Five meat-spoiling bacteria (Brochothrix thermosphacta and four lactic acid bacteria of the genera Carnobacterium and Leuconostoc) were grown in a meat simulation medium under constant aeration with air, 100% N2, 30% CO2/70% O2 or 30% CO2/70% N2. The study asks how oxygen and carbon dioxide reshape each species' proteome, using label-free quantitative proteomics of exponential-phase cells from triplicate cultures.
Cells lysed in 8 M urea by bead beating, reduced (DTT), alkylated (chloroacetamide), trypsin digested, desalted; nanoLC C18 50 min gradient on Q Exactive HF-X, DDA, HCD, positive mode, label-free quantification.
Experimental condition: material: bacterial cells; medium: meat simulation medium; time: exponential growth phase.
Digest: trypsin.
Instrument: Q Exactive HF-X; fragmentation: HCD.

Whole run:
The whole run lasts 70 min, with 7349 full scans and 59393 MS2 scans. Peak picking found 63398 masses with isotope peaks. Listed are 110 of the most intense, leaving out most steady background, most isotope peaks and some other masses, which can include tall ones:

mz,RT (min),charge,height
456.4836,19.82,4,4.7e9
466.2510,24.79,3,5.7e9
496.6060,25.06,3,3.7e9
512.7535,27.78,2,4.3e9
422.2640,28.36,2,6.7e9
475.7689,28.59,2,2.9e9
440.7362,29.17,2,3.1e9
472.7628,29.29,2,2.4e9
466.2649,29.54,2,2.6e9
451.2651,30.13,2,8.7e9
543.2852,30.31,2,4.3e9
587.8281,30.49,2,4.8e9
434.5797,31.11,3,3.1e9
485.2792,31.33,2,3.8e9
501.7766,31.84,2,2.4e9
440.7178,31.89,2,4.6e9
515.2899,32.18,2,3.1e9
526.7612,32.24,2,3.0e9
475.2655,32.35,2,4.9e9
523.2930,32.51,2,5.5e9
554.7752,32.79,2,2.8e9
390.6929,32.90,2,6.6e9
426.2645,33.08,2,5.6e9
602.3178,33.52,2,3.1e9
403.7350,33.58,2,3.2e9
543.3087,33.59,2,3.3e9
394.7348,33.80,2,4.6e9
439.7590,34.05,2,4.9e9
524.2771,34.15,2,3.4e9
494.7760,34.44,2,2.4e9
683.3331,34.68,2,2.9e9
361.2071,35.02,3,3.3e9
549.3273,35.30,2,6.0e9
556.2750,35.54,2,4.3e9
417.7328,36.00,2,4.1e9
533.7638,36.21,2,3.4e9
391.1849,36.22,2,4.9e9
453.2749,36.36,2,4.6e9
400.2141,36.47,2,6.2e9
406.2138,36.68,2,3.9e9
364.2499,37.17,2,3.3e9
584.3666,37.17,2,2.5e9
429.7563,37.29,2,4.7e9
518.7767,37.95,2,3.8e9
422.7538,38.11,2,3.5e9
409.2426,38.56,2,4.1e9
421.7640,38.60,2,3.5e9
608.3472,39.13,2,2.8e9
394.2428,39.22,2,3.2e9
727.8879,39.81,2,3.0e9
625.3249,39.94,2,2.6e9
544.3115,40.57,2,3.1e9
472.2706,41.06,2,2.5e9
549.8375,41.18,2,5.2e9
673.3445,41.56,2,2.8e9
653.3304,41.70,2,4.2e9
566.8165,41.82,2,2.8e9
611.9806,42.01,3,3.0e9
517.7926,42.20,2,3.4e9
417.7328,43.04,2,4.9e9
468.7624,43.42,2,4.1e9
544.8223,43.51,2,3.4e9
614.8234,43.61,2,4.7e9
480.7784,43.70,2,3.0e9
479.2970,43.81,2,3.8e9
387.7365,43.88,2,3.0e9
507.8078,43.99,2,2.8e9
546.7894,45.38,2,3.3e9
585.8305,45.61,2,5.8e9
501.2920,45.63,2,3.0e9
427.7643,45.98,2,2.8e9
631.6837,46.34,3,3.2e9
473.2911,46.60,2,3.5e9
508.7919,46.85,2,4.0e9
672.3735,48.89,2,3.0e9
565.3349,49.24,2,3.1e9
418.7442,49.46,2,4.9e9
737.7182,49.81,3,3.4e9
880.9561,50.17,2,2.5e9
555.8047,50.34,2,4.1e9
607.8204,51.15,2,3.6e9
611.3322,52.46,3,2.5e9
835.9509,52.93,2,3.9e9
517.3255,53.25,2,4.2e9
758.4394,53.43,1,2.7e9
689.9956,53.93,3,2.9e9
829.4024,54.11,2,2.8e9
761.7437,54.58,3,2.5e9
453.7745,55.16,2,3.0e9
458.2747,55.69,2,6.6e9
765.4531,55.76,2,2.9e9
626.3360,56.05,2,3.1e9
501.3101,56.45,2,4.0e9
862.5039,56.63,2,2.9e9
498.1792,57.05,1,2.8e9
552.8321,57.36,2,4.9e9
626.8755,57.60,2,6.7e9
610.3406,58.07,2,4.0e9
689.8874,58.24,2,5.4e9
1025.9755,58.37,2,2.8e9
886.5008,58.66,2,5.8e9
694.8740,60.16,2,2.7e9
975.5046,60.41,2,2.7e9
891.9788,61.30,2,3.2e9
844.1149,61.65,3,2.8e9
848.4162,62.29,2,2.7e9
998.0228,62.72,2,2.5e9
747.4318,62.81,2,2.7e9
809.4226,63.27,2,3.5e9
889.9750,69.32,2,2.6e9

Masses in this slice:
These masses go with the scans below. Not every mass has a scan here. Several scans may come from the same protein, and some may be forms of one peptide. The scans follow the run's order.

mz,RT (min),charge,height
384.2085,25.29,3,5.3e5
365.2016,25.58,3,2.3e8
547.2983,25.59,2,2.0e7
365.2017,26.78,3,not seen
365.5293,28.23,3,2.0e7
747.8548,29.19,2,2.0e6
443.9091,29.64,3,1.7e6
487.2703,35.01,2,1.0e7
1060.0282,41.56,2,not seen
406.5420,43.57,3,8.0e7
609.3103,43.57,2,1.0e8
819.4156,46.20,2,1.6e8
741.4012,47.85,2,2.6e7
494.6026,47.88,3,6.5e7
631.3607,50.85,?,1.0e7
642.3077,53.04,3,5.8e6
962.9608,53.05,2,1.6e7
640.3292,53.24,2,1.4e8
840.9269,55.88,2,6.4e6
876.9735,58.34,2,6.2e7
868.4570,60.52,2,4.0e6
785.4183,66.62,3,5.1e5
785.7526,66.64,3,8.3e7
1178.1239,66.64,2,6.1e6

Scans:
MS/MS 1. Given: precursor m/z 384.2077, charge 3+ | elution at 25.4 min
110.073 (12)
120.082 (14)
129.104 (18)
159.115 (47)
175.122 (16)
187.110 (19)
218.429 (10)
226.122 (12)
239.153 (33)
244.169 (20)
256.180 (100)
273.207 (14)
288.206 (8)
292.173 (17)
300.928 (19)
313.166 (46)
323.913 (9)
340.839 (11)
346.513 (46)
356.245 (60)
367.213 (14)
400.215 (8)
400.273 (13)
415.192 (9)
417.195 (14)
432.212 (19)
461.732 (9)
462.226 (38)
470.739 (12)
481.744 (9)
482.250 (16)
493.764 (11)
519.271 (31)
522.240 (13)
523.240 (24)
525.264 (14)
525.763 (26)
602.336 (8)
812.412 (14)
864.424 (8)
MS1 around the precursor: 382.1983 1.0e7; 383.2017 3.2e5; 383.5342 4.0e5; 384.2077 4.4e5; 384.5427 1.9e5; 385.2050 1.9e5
Candidates, best first:
* IPQNDTH(cam)IR [favoured]
Protein: Putative tRNA (cytidine(34)-2'-O)-methyltransferase (C122C_1813, A0ABM9V2H6), if the peptide is right
Labelled peaks: 175.122 -> y1, 288.206 -> y2, 292.173 -> y4^2, 812.412 -> y6, 470.739 -> y7^2, 519.271 -> y8^2, 346.513 -> y8^3, 432.212 -> b7^2, 461.732 -> y7-18^2, 462.226 -> y7-17^2, 110.073 -> imm(H)

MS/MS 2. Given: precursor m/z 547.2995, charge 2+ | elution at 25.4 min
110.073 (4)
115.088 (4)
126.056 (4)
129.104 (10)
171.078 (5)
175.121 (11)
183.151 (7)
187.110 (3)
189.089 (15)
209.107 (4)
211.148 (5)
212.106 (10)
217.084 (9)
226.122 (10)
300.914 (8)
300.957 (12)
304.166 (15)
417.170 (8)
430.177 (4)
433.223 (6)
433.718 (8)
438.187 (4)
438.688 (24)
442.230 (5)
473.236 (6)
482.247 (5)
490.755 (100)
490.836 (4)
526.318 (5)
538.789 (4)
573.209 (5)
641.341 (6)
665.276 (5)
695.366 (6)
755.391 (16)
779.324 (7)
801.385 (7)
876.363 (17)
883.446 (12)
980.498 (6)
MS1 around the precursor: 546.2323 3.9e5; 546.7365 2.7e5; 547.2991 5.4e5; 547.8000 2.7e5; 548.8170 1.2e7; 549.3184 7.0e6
Candidates, best first:
* IPQNDTHIR [secure]
Protein: Putative tRNA (cytidine(34)-2'-O)-methyltransferase (C122C_1813, A0ABM9V2H6)
Labelled peaks: 175.121 -> y1, 526.318 -> y4, 641.341 -> y5, 755.391 -> y6, 883.446 -> y7, 442.230 -> y7^2, 980.498 -> y8, 490.755 -> y8^2, 211.148 -> b2, 433.223 -> y7-18^2, 433.718 -> y7-17^2, 482.247 -> y8-17^2, 183.151 -> a2, 538.789 -> precursor-17^2, 189.089 -> internal DT-28, 217.084 -> internal DT, 226.122 -> internal PQ, 110.073 -> imm(H)

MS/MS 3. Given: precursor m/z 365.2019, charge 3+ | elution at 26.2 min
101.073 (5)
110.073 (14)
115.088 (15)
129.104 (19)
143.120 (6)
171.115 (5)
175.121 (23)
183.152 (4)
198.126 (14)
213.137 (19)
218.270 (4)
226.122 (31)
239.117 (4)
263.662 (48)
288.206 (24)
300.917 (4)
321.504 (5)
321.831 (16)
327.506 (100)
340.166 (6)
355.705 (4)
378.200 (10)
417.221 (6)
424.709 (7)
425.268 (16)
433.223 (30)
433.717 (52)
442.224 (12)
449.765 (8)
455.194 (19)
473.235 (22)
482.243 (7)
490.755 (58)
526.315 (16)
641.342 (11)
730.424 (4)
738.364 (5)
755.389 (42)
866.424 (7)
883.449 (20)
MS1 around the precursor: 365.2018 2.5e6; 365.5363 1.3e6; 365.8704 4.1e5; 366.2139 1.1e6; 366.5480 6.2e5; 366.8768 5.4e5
Same neutral mass as scan 2, at another charge. The peaks in common include that scan's y1, y4, y5, y6, y7, y7^2 and y8^2.
Candidates, best first:
* IPQNDTHIR [secure]
Protein: Putative tRNA (cytidine(34)-2'-O)-methyltransferase (C122C_1813, A0ABM9V2H6)
Labelled peaks: 175.121 -> y1, 288.206 -> y2, 425.268 -> y3, 213.137 -> y3^2, 526.315 -> y4, 263.662 -> y4^2, 641.342 -> y5, 755.389 -> y6, 378.200 -> y6^2, 883.449 -> y7, 442.224 -> y7^2, 490.755 -> y8^2, 327.506 -> y8^3, 738.364 -> y6-17, 866.424 -> y7-17, 433.223 -> y7-18^2, 433.717 -> y7-17^2, 482.243 -> y8-17^2, 183.152 -> a2, 198.126 -> internal PQ-28, 226.122 -> internal PQ, 239.117 -> internal TH, 340.166 -> internal PQN, 455.194 -> internal PQND, 101.073 -> imm(Q), 110.073 -> imm(H)

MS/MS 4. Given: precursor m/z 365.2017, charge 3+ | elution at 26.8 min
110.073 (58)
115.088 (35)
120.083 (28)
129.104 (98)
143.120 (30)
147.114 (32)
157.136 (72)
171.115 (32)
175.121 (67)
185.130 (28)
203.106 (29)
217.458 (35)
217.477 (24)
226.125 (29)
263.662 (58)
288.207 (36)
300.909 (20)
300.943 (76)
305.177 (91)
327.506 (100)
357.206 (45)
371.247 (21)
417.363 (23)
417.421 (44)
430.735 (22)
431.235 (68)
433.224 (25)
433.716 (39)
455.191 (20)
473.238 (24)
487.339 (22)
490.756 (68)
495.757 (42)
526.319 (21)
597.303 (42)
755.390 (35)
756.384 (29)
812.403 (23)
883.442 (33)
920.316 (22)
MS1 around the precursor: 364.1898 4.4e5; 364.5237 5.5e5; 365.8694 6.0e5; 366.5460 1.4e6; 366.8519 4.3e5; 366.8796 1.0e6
The same precursor as scan 3. Recurring here: scan 3's y1, y2, y4, y4^2, y6, y8^2 and y8^3.
Candidates, best first:
* IPQNDTHIR [secure]
Protein: Putative tRNA (cytidine(34)-2'-O)-methyltransferase (C122C_1813, A0ABM9V2H6)
Labelled peaks: 175.121 -> y1, 288.207 -> y2, 526.319 -> y4, 263.662 -> y4^2, 755.390 -> y6, 490.756 -> y8^2, 327.506 -> y8^3, 433.224 -> y7-18^2, 433.716 -> y7-17^2, 455.191 -> internal PQND, 110.073 -> imm(H)

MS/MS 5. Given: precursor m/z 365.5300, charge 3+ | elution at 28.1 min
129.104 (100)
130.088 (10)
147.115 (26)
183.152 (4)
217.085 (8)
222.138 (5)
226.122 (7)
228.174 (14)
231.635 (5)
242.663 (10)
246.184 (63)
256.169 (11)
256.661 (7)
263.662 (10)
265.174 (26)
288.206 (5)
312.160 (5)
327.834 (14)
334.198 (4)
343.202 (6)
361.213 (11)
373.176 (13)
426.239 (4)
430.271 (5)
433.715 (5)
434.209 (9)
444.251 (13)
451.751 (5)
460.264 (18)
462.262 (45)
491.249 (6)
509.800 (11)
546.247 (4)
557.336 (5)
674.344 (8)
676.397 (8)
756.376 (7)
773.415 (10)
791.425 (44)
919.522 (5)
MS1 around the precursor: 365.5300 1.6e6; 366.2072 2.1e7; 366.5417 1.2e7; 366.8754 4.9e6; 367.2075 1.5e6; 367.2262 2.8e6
Candidates, best first:
* IPQN(deam)DTHIR [outside chance]
Protein: Putative tRNA (cytidine(34)-2'-O)-methyltransferase (C122C_1813, A0ABM9V2H6), if the peptide is right
Labelled peaks: 288.206 -> y2, 263.662 -> y4^2, 756.376 -> y6, 491.249 -> y8^2, 433.715 -> y7-18^2, 434.209 -> y7-17^2, 183.152 -> a2

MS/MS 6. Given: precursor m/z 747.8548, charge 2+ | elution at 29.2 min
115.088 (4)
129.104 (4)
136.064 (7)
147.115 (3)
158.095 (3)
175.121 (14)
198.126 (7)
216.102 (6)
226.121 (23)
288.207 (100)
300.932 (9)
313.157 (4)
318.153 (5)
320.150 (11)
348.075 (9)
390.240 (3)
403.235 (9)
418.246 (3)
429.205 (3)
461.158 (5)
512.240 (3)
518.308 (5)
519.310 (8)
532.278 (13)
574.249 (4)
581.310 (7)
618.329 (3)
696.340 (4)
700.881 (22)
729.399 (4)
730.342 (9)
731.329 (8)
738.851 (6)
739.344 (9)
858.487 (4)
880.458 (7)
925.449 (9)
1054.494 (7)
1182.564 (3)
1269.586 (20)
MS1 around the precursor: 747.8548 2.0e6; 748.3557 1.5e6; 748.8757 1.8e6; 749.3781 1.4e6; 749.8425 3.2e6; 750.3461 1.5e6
Candidates, best first:
* PQSQETQDYVSGR [secure]
Protein: Phosphate transport ATP-binding protein PstB (TC 3.A.1.7.1) (C122C_0464, A0ABM9V2G9)
Labelled peaks: 175.121 -> y1, 418.246 -> y4, 581.310 -> y5, 696.340 -> y6, 925.449 -> y8, 1054.494 -> y9, 1182.564 -> y10, 1269.586 -> y11, 226.121 -> b2, 313.157 -> b3, 158.095 -> y1-17, 198.126 -> a2, 738.851 -> precursor-18^2, 739.344 -> precursor-17^2

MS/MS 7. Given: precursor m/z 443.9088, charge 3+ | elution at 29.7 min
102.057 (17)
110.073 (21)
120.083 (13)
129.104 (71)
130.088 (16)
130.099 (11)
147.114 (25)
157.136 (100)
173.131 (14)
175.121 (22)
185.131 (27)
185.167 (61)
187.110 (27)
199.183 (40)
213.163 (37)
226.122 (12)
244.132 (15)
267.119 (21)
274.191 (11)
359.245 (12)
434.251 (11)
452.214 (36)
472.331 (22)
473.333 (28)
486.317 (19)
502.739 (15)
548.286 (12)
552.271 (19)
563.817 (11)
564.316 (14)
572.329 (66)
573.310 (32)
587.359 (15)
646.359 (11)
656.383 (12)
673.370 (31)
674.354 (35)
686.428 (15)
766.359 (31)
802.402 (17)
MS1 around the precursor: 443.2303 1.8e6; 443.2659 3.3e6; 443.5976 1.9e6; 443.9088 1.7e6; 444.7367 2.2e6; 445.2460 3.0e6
Candidates, best first:
* IIVTHSMSQASR [secure]
Protein: Phosphate transport ATP-binding protein PstB (TC 3.A.1.7.1) (C122C_0464, A0ABM9V2G9)
Labelled peaks: 175.121 -> y1, 548.286 -> y5, 766.359 -> y7, 452.214 -> y8^2, 502.739 -> y9^2, 552.271 -> y10^2, 199.183 -> a2, 110.073 -> imm(H)

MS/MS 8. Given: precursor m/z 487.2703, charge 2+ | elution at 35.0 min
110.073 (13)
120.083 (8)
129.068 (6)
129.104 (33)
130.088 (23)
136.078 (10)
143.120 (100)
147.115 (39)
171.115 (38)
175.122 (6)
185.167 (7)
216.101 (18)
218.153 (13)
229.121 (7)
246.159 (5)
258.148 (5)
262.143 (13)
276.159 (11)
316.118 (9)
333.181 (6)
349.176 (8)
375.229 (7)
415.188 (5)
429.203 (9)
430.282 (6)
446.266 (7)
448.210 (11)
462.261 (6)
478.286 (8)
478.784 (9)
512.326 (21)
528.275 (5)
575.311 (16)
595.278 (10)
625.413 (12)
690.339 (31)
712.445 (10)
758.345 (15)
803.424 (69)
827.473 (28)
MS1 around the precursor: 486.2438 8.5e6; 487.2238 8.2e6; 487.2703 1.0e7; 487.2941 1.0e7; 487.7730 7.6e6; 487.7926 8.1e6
Candidates, best first:
* AVLDEAVEK [secure]
Protein: Phosphate transport ATP-binding protein PstB (TC 3.A.1.7.1) (C122C_0464, A0ABM9V2G9)
Labelled peaks: 147.115 -> y1, 276.159 -> y2, 375.229 -> y3, 446.266 -> y4, 575.311 -> y5, 690.339 -> y6, 803.424 -> y7, 171.115 -> b2, 528.275 -> b5, 129.104 -> y1-18, 130.088 -> y1-17, 258.148 -> y2-18, 143.120 -> a2, 229.121 -> internal LD, 316.118 -> internal DEA, 415.188 -> internal DEAV, 429.203 -> internal LDEA
Likely interfering peptide: RILELSDK, charge 2, m/z 487.29; its peaks: 262.143 -> y2, 349.176 -> y3, 462.261 -> y4, 512.326 -> b4, 625.413 -> b5, 712.445 -> b6, 827.473 -> b7

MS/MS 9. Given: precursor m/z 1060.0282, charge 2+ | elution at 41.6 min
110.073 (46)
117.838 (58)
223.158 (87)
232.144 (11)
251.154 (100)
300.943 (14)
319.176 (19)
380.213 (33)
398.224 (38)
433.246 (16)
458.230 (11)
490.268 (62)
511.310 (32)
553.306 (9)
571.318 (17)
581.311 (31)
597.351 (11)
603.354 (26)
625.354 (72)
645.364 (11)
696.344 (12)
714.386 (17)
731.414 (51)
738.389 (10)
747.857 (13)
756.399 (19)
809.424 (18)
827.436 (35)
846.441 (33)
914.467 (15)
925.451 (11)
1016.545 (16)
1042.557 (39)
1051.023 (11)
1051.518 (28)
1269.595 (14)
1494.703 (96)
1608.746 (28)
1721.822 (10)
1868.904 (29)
Against scan 6, this peptide measures about 624.35 Da heavier. Recurring here: scan 6's y5, y6, y8 and y11.
Candidates, best first:
* HIFLNPQSQETQDYVSGR [secure]
Protein: Phosphate transport ATP-binding protein PstB (TC 3.A.1.7.1) (C122C_0464, A0ABM9V2G9)
Labelled peaks: 232.144 -> y2, 319.176 -> y3, 581.311 -> y5, 696.344 -> y6, 925.451 -> y8, 1269.595 -> y11, 1494.703 -> y13, 747.857 -> y13^2, 1608.746 -> y14, 1721.822 -> y15, 1868.904 -> y16, 251.154 -> b2, 398.224 -> b3, 511.310 -> b4, 625.354 -> b5, 380.213 -> b3-18, 223.158 -> a2, 1051.023 -> precursor-18^2, 1051.518 -> precursor-17^2, 110.073 -> imm(H)

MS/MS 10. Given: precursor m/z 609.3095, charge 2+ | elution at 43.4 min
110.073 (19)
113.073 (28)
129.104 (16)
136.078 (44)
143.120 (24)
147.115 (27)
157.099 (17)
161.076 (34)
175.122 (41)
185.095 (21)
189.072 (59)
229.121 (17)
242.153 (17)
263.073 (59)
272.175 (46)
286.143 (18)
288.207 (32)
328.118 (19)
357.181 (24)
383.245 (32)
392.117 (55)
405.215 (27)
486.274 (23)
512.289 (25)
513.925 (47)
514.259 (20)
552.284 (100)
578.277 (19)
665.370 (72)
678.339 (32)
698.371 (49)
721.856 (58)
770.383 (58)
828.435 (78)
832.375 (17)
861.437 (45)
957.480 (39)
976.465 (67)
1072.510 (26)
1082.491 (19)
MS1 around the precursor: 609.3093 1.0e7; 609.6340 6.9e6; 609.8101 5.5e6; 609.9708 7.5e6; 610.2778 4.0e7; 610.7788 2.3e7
Candidates, best first:
* AGLDYWEHVK [secure]
Protein: Putative tRNA (cytidine(34)-2'-O)-methyltransferase (C122C_1813, A0ABM9V2H6)
Labelled peaks: 147.115 -> y1, 383.245 -> y3, 512.289 -> y4, 698.371 -> y5, 861.437 -> y6, 976.465 -> y7, 242.153 -> b3, 357.181 -> b4, 129.104 -> y1-18, 286.143 -> internal GLD, 110.073 -> imm(H), 136.078 -> imm(Y)
Likely interfering peptide: M(ox)DEYIFTER, charge 2, m/z 610.28; its peaks: 175.122 -> y1, 263.073 -> b2, 392.117 -> b3, 405.215 -> y3, 552.284 -> y4, 665.370 -> y5, 828.435 -> y6, 957.480 -> y7, 1072.510 -> y8

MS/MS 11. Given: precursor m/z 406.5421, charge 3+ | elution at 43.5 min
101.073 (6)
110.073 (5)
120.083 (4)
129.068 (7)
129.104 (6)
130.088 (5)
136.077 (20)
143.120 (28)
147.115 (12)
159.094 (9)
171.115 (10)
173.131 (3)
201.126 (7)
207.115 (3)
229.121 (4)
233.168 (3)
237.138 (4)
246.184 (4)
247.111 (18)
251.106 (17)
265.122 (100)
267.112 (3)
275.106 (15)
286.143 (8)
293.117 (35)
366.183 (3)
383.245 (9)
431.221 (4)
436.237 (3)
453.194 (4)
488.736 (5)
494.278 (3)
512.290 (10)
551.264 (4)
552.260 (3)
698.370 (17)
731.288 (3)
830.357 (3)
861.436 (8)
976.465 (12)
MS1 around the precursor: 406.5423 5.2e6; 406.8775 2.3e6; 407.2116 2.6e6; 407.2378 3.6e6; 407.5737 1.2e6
Same neutral mass as scan 10, in a different charge state and at about the same time. Shared peaks include that scan's y1, y3, y4, y5, y6 and y7.
Candidates, best first:
* AGLDYWEHVK [secure]
Protein: Putative tRNA (cytidine(34)-2'-O)-methyltransferase (C122C_1813, A0ABM9V2H6)
Labelled peaks: 147.115 -> y1, 246.184 -> y2, 383.245 -> y3, 512.290 -> y4, 698.370 -> y5, 861.436 -> y6, 431.221 -> y6^2, 976.465 -> y7, 488.736 -> y7^2, 129.068 -> b2, 129.104 -> y1-18, 130.088 -> y1-17, 494.278 -> y4-18, 101.073 -> a2, 286.143 -> internal GLD, 366.183 -> internal EHV, 453.194 -> internal WEH, 552.260 -> internal WEHV, 110.073 -> imm(H), 136.077 -> imm(Y), 159.094 -> imm(W)

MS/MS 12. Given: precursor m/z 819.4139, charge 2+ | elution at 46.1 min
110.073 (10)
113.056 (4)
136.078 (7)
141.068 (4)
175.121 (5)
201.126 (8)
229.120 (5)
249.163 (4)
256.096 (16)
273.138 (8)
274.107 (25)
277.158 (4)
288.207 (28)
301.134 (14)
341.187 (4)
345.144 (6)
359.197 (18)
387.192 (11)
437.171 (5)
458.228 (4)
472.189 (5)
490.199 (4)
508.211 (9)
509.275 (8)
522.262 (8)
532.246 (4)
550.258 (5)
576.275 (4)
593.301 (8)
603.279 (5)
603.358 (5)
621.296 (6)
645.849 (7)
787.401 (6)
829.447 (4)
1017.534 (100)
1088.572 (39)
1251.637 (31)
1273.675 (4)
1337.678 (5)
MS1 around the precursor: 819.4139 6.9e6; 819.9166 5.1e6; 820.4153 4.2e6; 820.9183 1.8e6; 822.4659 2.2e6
Candidates, best first:
* GTDIYAPTTDTVDLR [probable]
Protein: Phosphate transport ATP-binding protein PstB (TC 3.A.1.7.1) (C122C_0464, A0ABM9V2G9)
Labelled peaks: 175.121 -> y1, 288.207 -> y2, 603.358 -> y5, 1017.534 -> y9, 509.275 -> y9^2, 1088.572 -> y10, 1251.637 -> y11, 274.107 -> b3, 387.192 -> b4, 550.258 -> b5, 621.296 -> b6, 141.068 -> b2-18, 256.096 -> b3-18, 532.246 -> b5-18, 603.279 -> b6-18, 359.197 -> a4, 522.262 -> a5, 593.301 -> a6, 201.126 -> internal TV, 229.120 -> internal DI, 249.163 -> internal IY-28, 277.158 -> internal IY, 136.078 -> imm(Y)

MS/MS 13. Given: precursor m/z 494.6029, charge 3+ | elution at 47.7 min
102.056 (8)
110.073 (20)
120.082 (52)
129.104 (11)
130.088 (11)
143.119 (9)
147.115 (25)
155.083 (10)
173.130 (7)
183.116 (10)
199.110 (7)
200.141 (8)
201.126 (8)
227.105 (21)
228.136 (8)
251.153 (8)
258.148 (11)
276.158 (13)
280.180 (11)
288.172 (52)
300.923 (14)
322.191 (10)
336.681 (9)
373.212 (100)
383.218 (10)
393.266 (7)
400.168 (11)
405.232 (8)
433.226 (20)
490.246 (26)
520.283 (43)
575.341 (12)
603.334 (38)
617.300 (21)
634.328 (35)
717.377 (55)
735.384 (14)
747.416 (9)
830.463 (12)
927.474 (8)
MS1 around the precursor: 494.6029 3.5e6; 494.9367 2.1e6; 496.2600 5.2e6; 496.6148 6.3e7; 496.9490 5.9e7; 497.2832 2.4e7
Candidates, best first:
* EALHGINLNFPEK [secure]
Protein: Phosphate transport ATP-binding protein PstB (TC 3.A.1.7.1) (C122C_0464, A0ABM9V2G9)
Labelled peaks: 147.115 -> y1, 276.158 -> y2, 373.212 -> y3, 520.283 -> y4, 634.328 -> y5, 747.416 -> y6, 735.384 -> b7, 129.104 -> y1-18, 130.088 -> y1-17, 258.148 -> y2-18, 617.300 -> y5-17, 433.226 -> b4-18, 490.246 -> b5-18, 603.334 -> b6-18, 717.377 -> b7-18, 830.463 -> b8-18, 102.056 -> a1, 199.110 -> internal PE-28, 200.141 -> internal IN-28, 227.105 -> internal PE, 228.136 -> internal IN, 251.153 -> internal LH, 322.191 -> internal ALH, 110.073 -> imm(H), 120.082 -> imm(F)

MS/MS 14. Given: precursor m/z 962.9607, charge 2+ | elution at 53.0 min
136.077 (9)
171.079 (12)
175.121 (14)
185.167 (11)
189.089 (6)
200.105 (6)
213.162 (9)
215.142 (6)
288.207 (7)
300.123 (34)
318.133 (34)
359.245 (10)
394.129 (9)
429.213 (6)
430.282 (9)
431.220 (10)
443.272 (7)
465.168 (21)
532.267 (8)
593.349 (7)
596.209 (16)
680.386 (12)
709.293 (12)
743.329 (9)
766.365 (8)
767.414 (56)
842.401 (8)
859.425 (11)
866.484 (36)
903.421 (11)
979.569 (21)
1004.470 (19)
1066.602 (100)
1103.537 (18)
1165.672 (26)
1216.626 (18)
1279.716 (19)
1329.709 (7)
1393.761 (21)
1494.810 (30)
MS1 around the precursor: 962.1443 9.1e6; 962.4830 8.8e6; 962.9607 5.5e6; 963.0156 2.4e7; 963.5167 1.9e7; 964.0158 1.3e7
Candidates, best first:
* DDYAMIIVTHSMSQASR [secure]
Protein: Phosphate transport ATP-binding protein PstB (TC 3.A.1.7.1) (C122C_0464, A0ABM9V2G9)
Labelled peaks: 175.121 -> y1, 766.365 -> y7, 903.421 -> y8, 1004.470 -> y9, 1103.537 -> y10, 1216.626 -> y11, 1329.709 -> y12, 394.129 -> b3, 465.168 -> b4, 596.209 -> b5, 709.293 -> b6, 136.077 -> imm(Y)
Likely interfering peptide: STEITNNVSLVSSYAAIR, charge 2, m/z 963.02; its peaks: 189.089 -> b2, 288.207 -> y2, 318.133 -> b3, 359.245 -> y3, 430.282 -> y4, 431.220 -> b4, 532.267 -> b5, 593.349 -> y5, 767.414 -> y7, 859.425 -> b8, 866.484 -> y8, 979.569 -> y9, 1066.602 -> y10, 1165.672 -> y11, 1279.716 -> y12, 1393.761 -> y13, 1494.810 -> y14

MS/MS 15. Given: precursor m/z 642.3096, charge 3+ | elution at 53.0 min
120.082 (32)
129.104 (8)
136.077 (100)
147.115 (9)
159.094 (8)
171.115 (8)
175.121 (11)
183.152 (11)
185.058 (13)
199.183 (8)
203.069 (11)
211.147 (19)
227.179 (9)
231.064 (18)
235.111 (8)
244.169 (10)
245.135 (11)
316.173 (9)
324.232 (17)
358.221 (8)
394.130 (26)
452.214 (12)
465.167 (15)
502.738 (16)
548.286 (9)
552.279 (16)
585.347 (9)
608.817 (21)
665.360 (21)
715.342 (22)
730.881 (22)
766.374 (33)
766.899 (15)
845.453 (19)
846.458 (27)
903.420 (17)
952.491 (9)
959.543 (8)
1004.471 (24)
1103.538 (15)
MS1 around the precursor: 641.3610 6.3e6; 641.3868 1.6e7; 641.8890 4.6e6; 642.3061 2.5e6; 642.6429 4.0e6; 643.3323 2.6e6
Same neutral mass as scan 14, at another charge and at about the same time. Recurring here: scan 14's b3, b4, y1, y8, y9 and y10.
Candidates, best first:
* DDYAMIIVTHSMSQASR [secure]
Protein: Phosphate transport ATP-binding protein PstB (TC 3.A.1.7.1) (C122C_0464, A0ABM9V2G9)
Labelled peaks: 175.121 -> y1, 548.286 -> y5, 903.420 -> y8, 452.214 -> y8^2, 1004.471 -> y9, 502.738 -> y9^2, 1103.538 -> y10, 552.279 -> y10^2, 608.817 -> y11^2, 665.360 -> y12^2, 730.881 -> y13^2, 231.064 -> b2, 394.130 -> b3, 465.167 -> b4, 203.069 -> a2, 199.183 -> internal II-28, 227.179 -> internal II, 235.111 -> internal YA, 245.135 -> internal MI, 316.173 -> internal AMI, 358.221 -> internal MII, 136.077 -> imm(Y)

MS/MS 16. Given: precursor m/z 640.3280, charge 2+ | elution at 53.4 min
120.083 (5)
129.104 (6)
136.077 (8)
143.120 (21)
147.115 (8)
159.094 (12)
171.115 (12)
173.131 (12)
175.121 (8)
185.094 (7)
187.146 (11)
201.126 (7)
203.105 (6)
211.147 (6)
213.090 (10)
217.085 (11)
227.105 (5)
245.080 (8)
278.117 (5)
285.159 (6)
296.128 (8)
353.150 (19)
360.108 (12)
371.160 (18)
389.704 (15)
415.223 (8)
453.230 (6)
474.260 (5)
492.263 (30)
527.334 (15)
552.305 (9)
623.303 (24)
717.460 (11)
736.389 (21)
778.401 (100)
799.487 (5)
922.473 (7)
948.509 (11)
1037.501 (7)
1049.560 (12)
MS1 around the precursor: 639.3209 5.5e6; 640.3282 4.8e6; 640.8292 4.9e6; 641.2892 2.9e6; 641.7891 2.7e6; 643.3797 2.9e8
Candidates, best first:
* ETTGLPEVFMR [secure]
Protein: Putative tRNA (cytidine(34)-2'-O)-methyltransferase (C122C_1813, A0ABM9V2H6)
Labelled peaks: 175.121 -> y1, 453.230 -> y3, 552.305 -> y4, 778.401 -> y6, 389.704 -> y6^2, 948.509 -> y8, 1049.560 -> y9, 213.090 -> b2-18, 371.160 -> b4-18, 203.105 -> a2, 120.083 -> imm(F)
Likely interfering peptide: DEDWLMPGYR, charge 2, m/z 641.29; its peaks: 245.080 -> b2, 360.108 -> b3, 492.263 -> y4, 623.303 -> y5, 736.389 -> y6, 922.473 -> y7, 1037.501 -> y8

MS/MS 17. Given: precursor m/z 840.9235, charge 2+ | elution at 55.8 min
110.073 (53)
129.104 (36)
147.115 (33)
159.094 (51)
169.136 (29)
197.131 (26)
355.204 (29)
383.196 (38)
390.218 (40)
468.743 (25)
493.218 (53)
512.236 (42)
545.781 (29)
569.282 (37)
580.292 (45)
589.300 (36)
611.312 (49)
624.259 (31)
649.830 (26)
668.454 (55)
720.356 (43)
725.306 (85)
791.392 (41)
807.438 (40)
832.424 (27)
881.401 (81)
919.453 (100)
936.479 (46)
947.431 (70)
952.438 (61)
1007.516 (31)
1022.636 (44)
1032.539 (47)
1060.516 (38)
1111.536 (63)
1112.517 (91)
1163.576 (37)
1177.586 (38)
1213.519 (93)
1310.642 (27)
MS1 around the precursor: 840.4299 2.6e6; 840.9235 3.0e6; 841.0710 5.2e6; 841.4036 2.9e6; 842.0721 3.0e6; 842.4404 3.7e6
Candidates, best first:
* (pyro)-QASIWEEVKDDLHK [uncertain]
Protein: Phosphate transport ATP-binding protein PstB (TC 3.A.1.7.1) (C122C_0464, A0ABM9V2G9), if the peptide is right
Labelled peaks: 147.115 -> y1, 649.830 -> y10^2, 383.196 -> b4, 569.282 -> b5, 110.073 -> imm(H), 159.094 -> imm(W)

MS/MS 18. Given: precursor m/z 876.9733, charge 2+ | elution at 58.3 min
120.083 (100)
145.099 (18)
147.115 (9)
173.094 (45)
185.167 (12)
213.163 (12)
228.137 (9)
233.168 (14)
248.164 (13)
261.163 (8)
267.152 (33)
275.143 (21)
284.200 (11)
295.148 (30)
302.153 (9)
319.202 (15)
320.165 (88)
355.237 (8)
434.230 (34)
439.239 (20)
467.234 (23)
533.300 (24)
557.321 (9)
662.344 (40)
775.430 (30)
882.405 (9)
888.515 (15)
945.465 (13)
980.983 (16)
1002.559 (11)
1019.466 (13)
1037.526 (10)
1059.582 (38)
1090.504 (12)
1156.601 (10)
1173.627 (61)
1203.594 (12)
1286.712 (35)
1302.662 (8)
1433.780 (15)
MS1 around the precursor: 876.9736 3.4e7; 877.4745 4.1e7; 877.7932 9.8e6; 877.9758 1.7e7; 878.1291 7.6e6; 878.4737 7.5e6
Candidates, best first:
* TAFFLNGNLIEVDATK [secure]
Protein: Phosphate transport ATP-binding protein PstB (TC 3.A.1.7.1) (C122C_0464, A0ABM9V2G9)
Labelled peaks: 147.115 -> y1, 248.164 -> y2, 319.202 -> y3, 434.230 -> y4, 533.300 -> y5, 662.344 -> y6, 775.430 -> y7, 888.515 -> y8, 1002.559 -> y9, 1059.582 -> y10, 1173.627 -> y11, 1286.712 -> y12, 1433.780 -> y13, 173.094 -> b2, 320.165 -> b3, 467.234 -> b4, 1156.601 -> y11-17, 302.153 -> b3-18, 145.099 -> a2, 439.239 -> a4, 228.137 -> internal LN, 233.168 -> internal FL-28, 261.163 -> internal FL, 267.152 -> internal FF-28, 295.148 -> internal FF, 120.083 -> imm(F)
Likely interfering peptide: IVAAMALAGSENSLVLAHAAYDETGR, charge 3, m/z 877.46; its peaks: 213.163 -> b2, 284.200 -> b3, 355.237 -> b4, 557.321 -> b6, 882.405 -> y8, 1019.466 -> y9, 1090.504 -> y10, 1203.594 -> y11, 1302.662 -> y12

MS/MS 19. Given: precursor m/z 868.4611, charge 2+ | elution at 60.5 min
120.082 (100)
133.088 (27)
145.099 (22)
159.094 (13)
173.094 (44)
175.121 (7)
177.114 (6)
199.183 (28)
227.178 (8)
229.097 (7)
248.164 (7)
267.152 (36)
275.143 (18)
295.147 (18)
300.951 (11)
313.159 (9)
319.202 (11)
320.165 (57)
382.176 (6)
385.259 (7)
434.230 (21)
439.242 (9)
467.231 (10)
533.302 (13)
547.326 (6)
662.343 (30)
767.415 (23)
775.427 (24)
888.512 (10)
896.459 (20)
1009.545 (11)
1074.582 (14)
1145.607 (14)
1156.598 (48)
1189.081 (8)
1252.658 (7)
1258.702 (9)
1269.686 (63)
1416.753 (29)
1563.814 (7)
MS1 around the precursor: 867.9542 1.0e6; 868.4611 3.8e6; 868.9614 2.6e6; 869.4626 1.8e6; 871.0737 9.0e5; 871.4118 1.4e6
Candidates, best first:
* TAFFLNGN(-nh3)LIEVDATK [outside chance]
* TAFFLN(-nh3)GNLIEVDATK [outside chance]
The site of the modification is ambiguous.
Protein: Phosphate transport ATP-binding protein PstB (TC 3.A.1.7.1) (C122C_0464, A0ABM9V2G9), if the peptide is right
Labelled peaks for the leading candidate: 248.164 -> y2, 319.202 -> y3, 434.230 -> y4, 533.302 -> y5, 662.343 -> y6, 775.427 -> y7, 888.512 -> y8, 1156.598 -> y11, 1269.686 -> y12, 1416.753 -> y13, 1563.814 -> y14, 173.094 -> b2, 320.165 -> b3, 467.231 -> b4, 1074.582 -> b10, 1252.658 -> y12-17, 145.099 -> a2, 439.242 -> a4, 199.183 -> internal LI-28, 227.178 -> internal LI, 267.152 -> internal FF-28, 295.147 -> internal FF, 382.176 -> internal LNGN(-nh3), 120.082 -> imm(F)

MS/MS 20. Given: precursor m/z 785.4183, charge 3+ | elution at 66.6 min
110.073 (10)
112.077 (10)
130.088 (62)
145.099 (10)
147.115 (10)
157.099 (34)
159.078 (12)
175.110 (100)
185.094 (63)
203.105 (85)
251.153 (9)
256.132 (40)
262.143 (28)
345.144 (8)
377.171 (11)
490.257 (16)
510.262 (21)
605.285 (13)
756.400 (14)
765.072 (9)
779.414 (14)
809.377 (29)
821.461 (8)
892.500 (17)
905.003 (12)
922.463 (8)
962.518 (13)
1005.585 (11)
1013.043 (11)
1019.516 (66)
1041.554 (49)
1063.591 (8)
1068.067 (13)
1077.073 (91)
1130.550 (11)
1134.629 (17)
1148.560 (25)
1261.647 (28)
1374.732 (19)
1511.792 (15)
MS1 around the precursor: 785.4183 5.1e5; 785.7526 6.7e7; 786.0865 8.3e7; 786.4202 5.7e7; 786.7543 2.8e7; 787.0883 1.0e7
Candidates, best first:
* TTAGTNAILHLIEPLGFDLDDK [probable]
Protein: Putative tRNA (cytidine(34)-2'-O)-methyltransferase (C122C_1813, A0ABM9V2H6)
Labelled peaks: 147.115 -> y1, 262.143 -> y2, 377.171 -> y3, 490.257 -> y4, 605.285 -> y5, 809.377 -> y7, 922.463 -> y8, 1019.516 -> y9, 510.262 -> y9^2, 1148.560 -> y10, 1261.647 -> y11, 1374.732 -> y12, 1511.792 -> y13, 756.400 -> y13^2, 905.003 -> y16^2, 203.105 -> b2, 130.088 -> y1-17, 1130.550 -> y10-18, 1068.067 -> y20-17^2, 185.094 -> b2-18, 256.132 -> b3-18, 962.518 -> b10-18, 175.110 -> a2, 779.414 -> precursor-18^3, 159.078 -> internal GT, 251.153 -> internal LH, 110.073 -> imm(H)

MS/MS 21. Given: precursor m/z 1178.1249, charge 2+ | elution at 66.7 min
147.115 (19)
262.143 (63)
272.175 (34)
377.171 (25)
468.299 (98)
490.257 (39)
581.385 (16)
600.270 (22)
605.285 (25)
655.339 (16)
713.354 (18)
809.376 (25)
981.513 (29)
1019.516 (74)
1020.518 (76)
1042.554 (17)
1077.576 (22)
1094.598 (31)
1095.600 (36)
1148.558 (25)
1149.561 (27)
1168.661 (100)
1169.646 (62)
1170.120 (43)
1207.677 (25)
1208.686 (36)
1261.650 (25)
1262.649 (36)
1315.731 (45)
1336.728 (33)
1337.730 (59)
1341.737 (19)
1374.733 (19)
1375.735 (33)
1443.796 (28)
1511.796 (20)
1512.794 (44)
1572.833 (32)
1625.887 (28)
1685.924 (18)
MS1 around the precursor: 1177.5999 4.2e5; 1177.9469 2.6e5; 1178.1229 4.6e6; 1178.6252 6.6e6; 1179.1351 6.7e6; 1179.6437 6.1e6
Candidates, best first:
* TTAGTDAILHLIEPLGFDLDDK [secure]
Protein: Putative tRNA (cytidine(34)-2'-O)-methyltransferase (C122C_1813, A0ABM9V2H6) (or a close relative)
Labelled peaks: 147.115 -> y1, 262.143 -> y2, 377.171 -> y3, 490.257 -> y4, 605.285 -> y5, 809.376 -> y7, 1019.516 -> y9, 1148.558 -> y10, 1261.650 -> y11, 1374.733 -> y12, 1511.796 -> y13, 981.513 -> b10, 1094.598 -> b11, 1207.677 -> b12, 1336.728 -> b13, 600.270 -> b7-18, 713.354 -> b8-18, 1020.518 -> y9 M+1, 1095.600 -> b11 M+1, 1149.561 -> y10 M+1, 1208.686 -> b12 M+1, 1262.649 -> y11 M+1

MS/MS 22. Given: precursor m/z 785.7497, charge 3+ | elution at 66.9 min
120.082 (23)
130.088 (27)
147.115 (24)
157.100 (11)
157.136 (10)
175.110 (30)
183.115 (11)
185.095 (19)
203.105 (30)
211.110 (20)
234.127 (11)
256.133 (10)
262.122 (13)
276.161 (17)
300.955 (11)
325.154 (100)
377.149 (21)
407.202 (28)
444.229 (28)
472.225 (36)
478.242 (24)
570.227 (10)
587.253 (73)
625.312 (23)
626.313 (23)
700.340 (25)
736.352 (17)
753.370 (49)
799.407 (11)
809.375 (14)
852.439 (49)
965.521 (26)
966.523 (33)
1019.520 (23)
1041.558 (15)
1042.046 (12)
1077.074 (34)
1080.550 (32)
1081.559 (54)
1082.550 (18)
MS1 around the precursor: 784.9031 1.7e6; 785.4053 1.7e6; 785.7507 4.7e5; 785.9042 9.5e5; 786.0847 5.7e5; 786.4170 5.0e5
The same neutral mass as scan 21, in a different charge state and at about the same time. Recurring here: scan 21's y1, y7 and y9.
Candidates, best first:
* TTAGTDAILHLIEPLGFDLDDK [uncertain]
Protein: Putative tRNA (cytidine(34)-2'-O)-methyltransferase (C122C_1813, A0ABM9V2H6) (or a close relative), if the peptide is right
Labelled peaks: 147.115 -> y1, 809.375 -> y7, 1019.520 -> y9, 1041.558 -> y19^2, 1077.074 -> y20^2, 203.105 -> b2, 130.088 -> y1-17, 185.095 -> b2-18, 256.133 -> b3-18, 175.110 -> a2, 120.082 -> imm(F)
Likely interfering peptide: QVNFDLVQFAMEK, charge 2, m/z 784.90; its peaks: 276.161 -> y2, 407.202 -> y3, 478.242 -> y4, 625.312 -> y5, 753.370 -> y6, 852.439 -> y7, 965.521 -> y8, 1080.550 -> y9

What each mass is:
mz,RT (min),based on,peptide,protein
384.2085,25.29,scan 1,IPQNDTH(cam)IR (uncertain),"Putative tRNA (cytidine(34)-2'-O)-methyltransferase (A0ABM9V2H6), if the peptide is right"
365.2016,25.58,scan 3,IPQNDTHIR,Putative tRNA (cytidine(34)-2'-O)-methyltransferase (A0ABM9V2H6)
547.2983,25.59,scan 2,IPQNDTHIR,Putative tRNA (cytidine(34)-2'-O)-methyltransferase (A0ABM9V2H6)
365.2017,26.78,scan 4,IPQNDTHIR,Putative tRNA (cytidine(34)-2'-O)-methyltransferase (A0ABM9V2H6)
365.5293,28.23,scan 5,IPQN(deam)DTHIR (only a guess),"Putative tRNA (cytidine(34)-2'-O)-methyltransferase (A0ABM9V2H6), if the peptide is right"
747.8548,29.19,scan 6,PQSQETQDYVSGR,Phosphate transport ATP-binding protein PstB (TC 3.A.1.7.1) (A0ABM9V2G9)
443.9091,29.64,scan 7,IIVTHSMSQASR,Phosphate transport ATP-binding protein PstB (TC 3.A.1.7.1) (A0ABM9V2G9)
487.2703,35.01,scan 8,AVLDEAVEK,Phosphate transport ATP-binding protein PstB (TC 3.A.1.7.1) (A0ABM9V2G9)
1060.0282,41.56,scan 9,HIFLNPQSQETQDYVSGR,Phosphate transport ATP-binding protein PstB (TC 3.A.1.7.1) (A0ABM9V2G9)
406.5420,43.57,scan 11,AGLDYWEHVK,Putative tRNA (cytidine(34)-2'-O)-methyltransferase (A0ABM9V2H6)
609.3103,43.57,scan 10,AGLDYWEHVK,Putative tRNA (cytidine(34)-2'-O)-methyltransferase (A0ABM9V2H6)
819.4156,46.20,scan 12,GTDIYAPTTDTVDLR,Phosphate transport ATP-binding protein PstB (TC 3.A.1.7.1) (A0ABM9V2G9)
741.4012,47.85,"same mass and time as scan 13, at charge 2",EALHGINLNFPEK,Phosphate transport ATP-binding protein PstB (TC 3.A.1.7.1) (A0ABM9V2G9)
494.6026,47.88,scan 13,EALHGINLNFPEK,Phosphate transport ATP-binding protein PstB (TC 3.A.1.7.1) (A0ABM9V2G9)
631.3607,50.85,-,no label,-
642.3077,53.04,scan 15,DDYAMIIVTHSMSQASR,Phosphate transport ATP-binding protein PstB (TC 3.A.1.7.1) (A0ABM9V2G9)
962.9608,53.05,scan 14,DDYAMIIVTHSMSQASR,Phosphate transport ATP-binding protein PstB (TC 3.A.1.7.1) (A0ABM9V2G9)
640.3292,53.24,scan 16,ETTGLPEVFMR,Putative tRNA (cytidine(34)-2'-O)-methyltransferase (A0ABM9V2H6)
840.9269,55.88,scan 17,(pyro)-QASIWEEVKDDLHK (uncertain),"Phosphate transport ATP-binding protein PstB (TC 3.A.1.7.1) (A0ABM9V2G9), if the peptide is right"
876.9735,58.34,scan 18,TAFFLNGNLIEVDATK,Phosphate transport ATP-binding protein PstB (TC 3.A.1.7.1) (A0ABM9V2G9)
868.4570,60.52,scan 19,TAFFLNGN(-nh3)LIEVDATK (only a guess),"Phosphate transport ATP-binding protein PstB (TC 3.A.1.7.1) (A0ABM9V2G9), if the peptide is right"
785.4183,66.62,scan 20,TTAGTNAILHLIEPLGFDLDDK,Putative tRNA (cytidine(34)-2'-O)-methyltransferase (A0ABM9V2H6)
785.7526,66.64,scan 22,TTAGTDAILHLIEPLGFDLDDK (uncertain),"Putative tRNA (cytidine(34)-2'-O)-methyltransferase (A0ABM9V2H6) (or a close relative), if the peptide is right"
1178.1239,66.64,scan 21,TTAGTDAILHLIEPLGFDLDDK,Putative tRNA (cytidine(34)-2'-O)-methyltransferase (A0ABM9V2H6) (or a close relative)

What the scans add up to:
- Scans 2, 3, 4, 10, 11, 16, 20 and 21: 5 peptides of Putative tRNA (cytidine(34)-2'-O)-methyltransferase (C122C_1813, A0ABM9V2H6). These scans cover residues 22-43, 48-57, 107-117 and 126-134 of its 170 residues. 1 of the peptides could also come from a close relative. Scans 1, 5 and 22 may belong here too.
- Scans 6, 7, 8, 9, 12, 13, 14, 15 and 18: 8 peptides of Phosphate transport ATP-binding protein PstB (TC 3.A.1.7.1) (C122C_0464, A0ABM9V2G9). These scans cover residues 23-35, 75-89, 123-131, 200-216 and 221-254 of its 256 residues. Scans 17 and 19 may belong here too.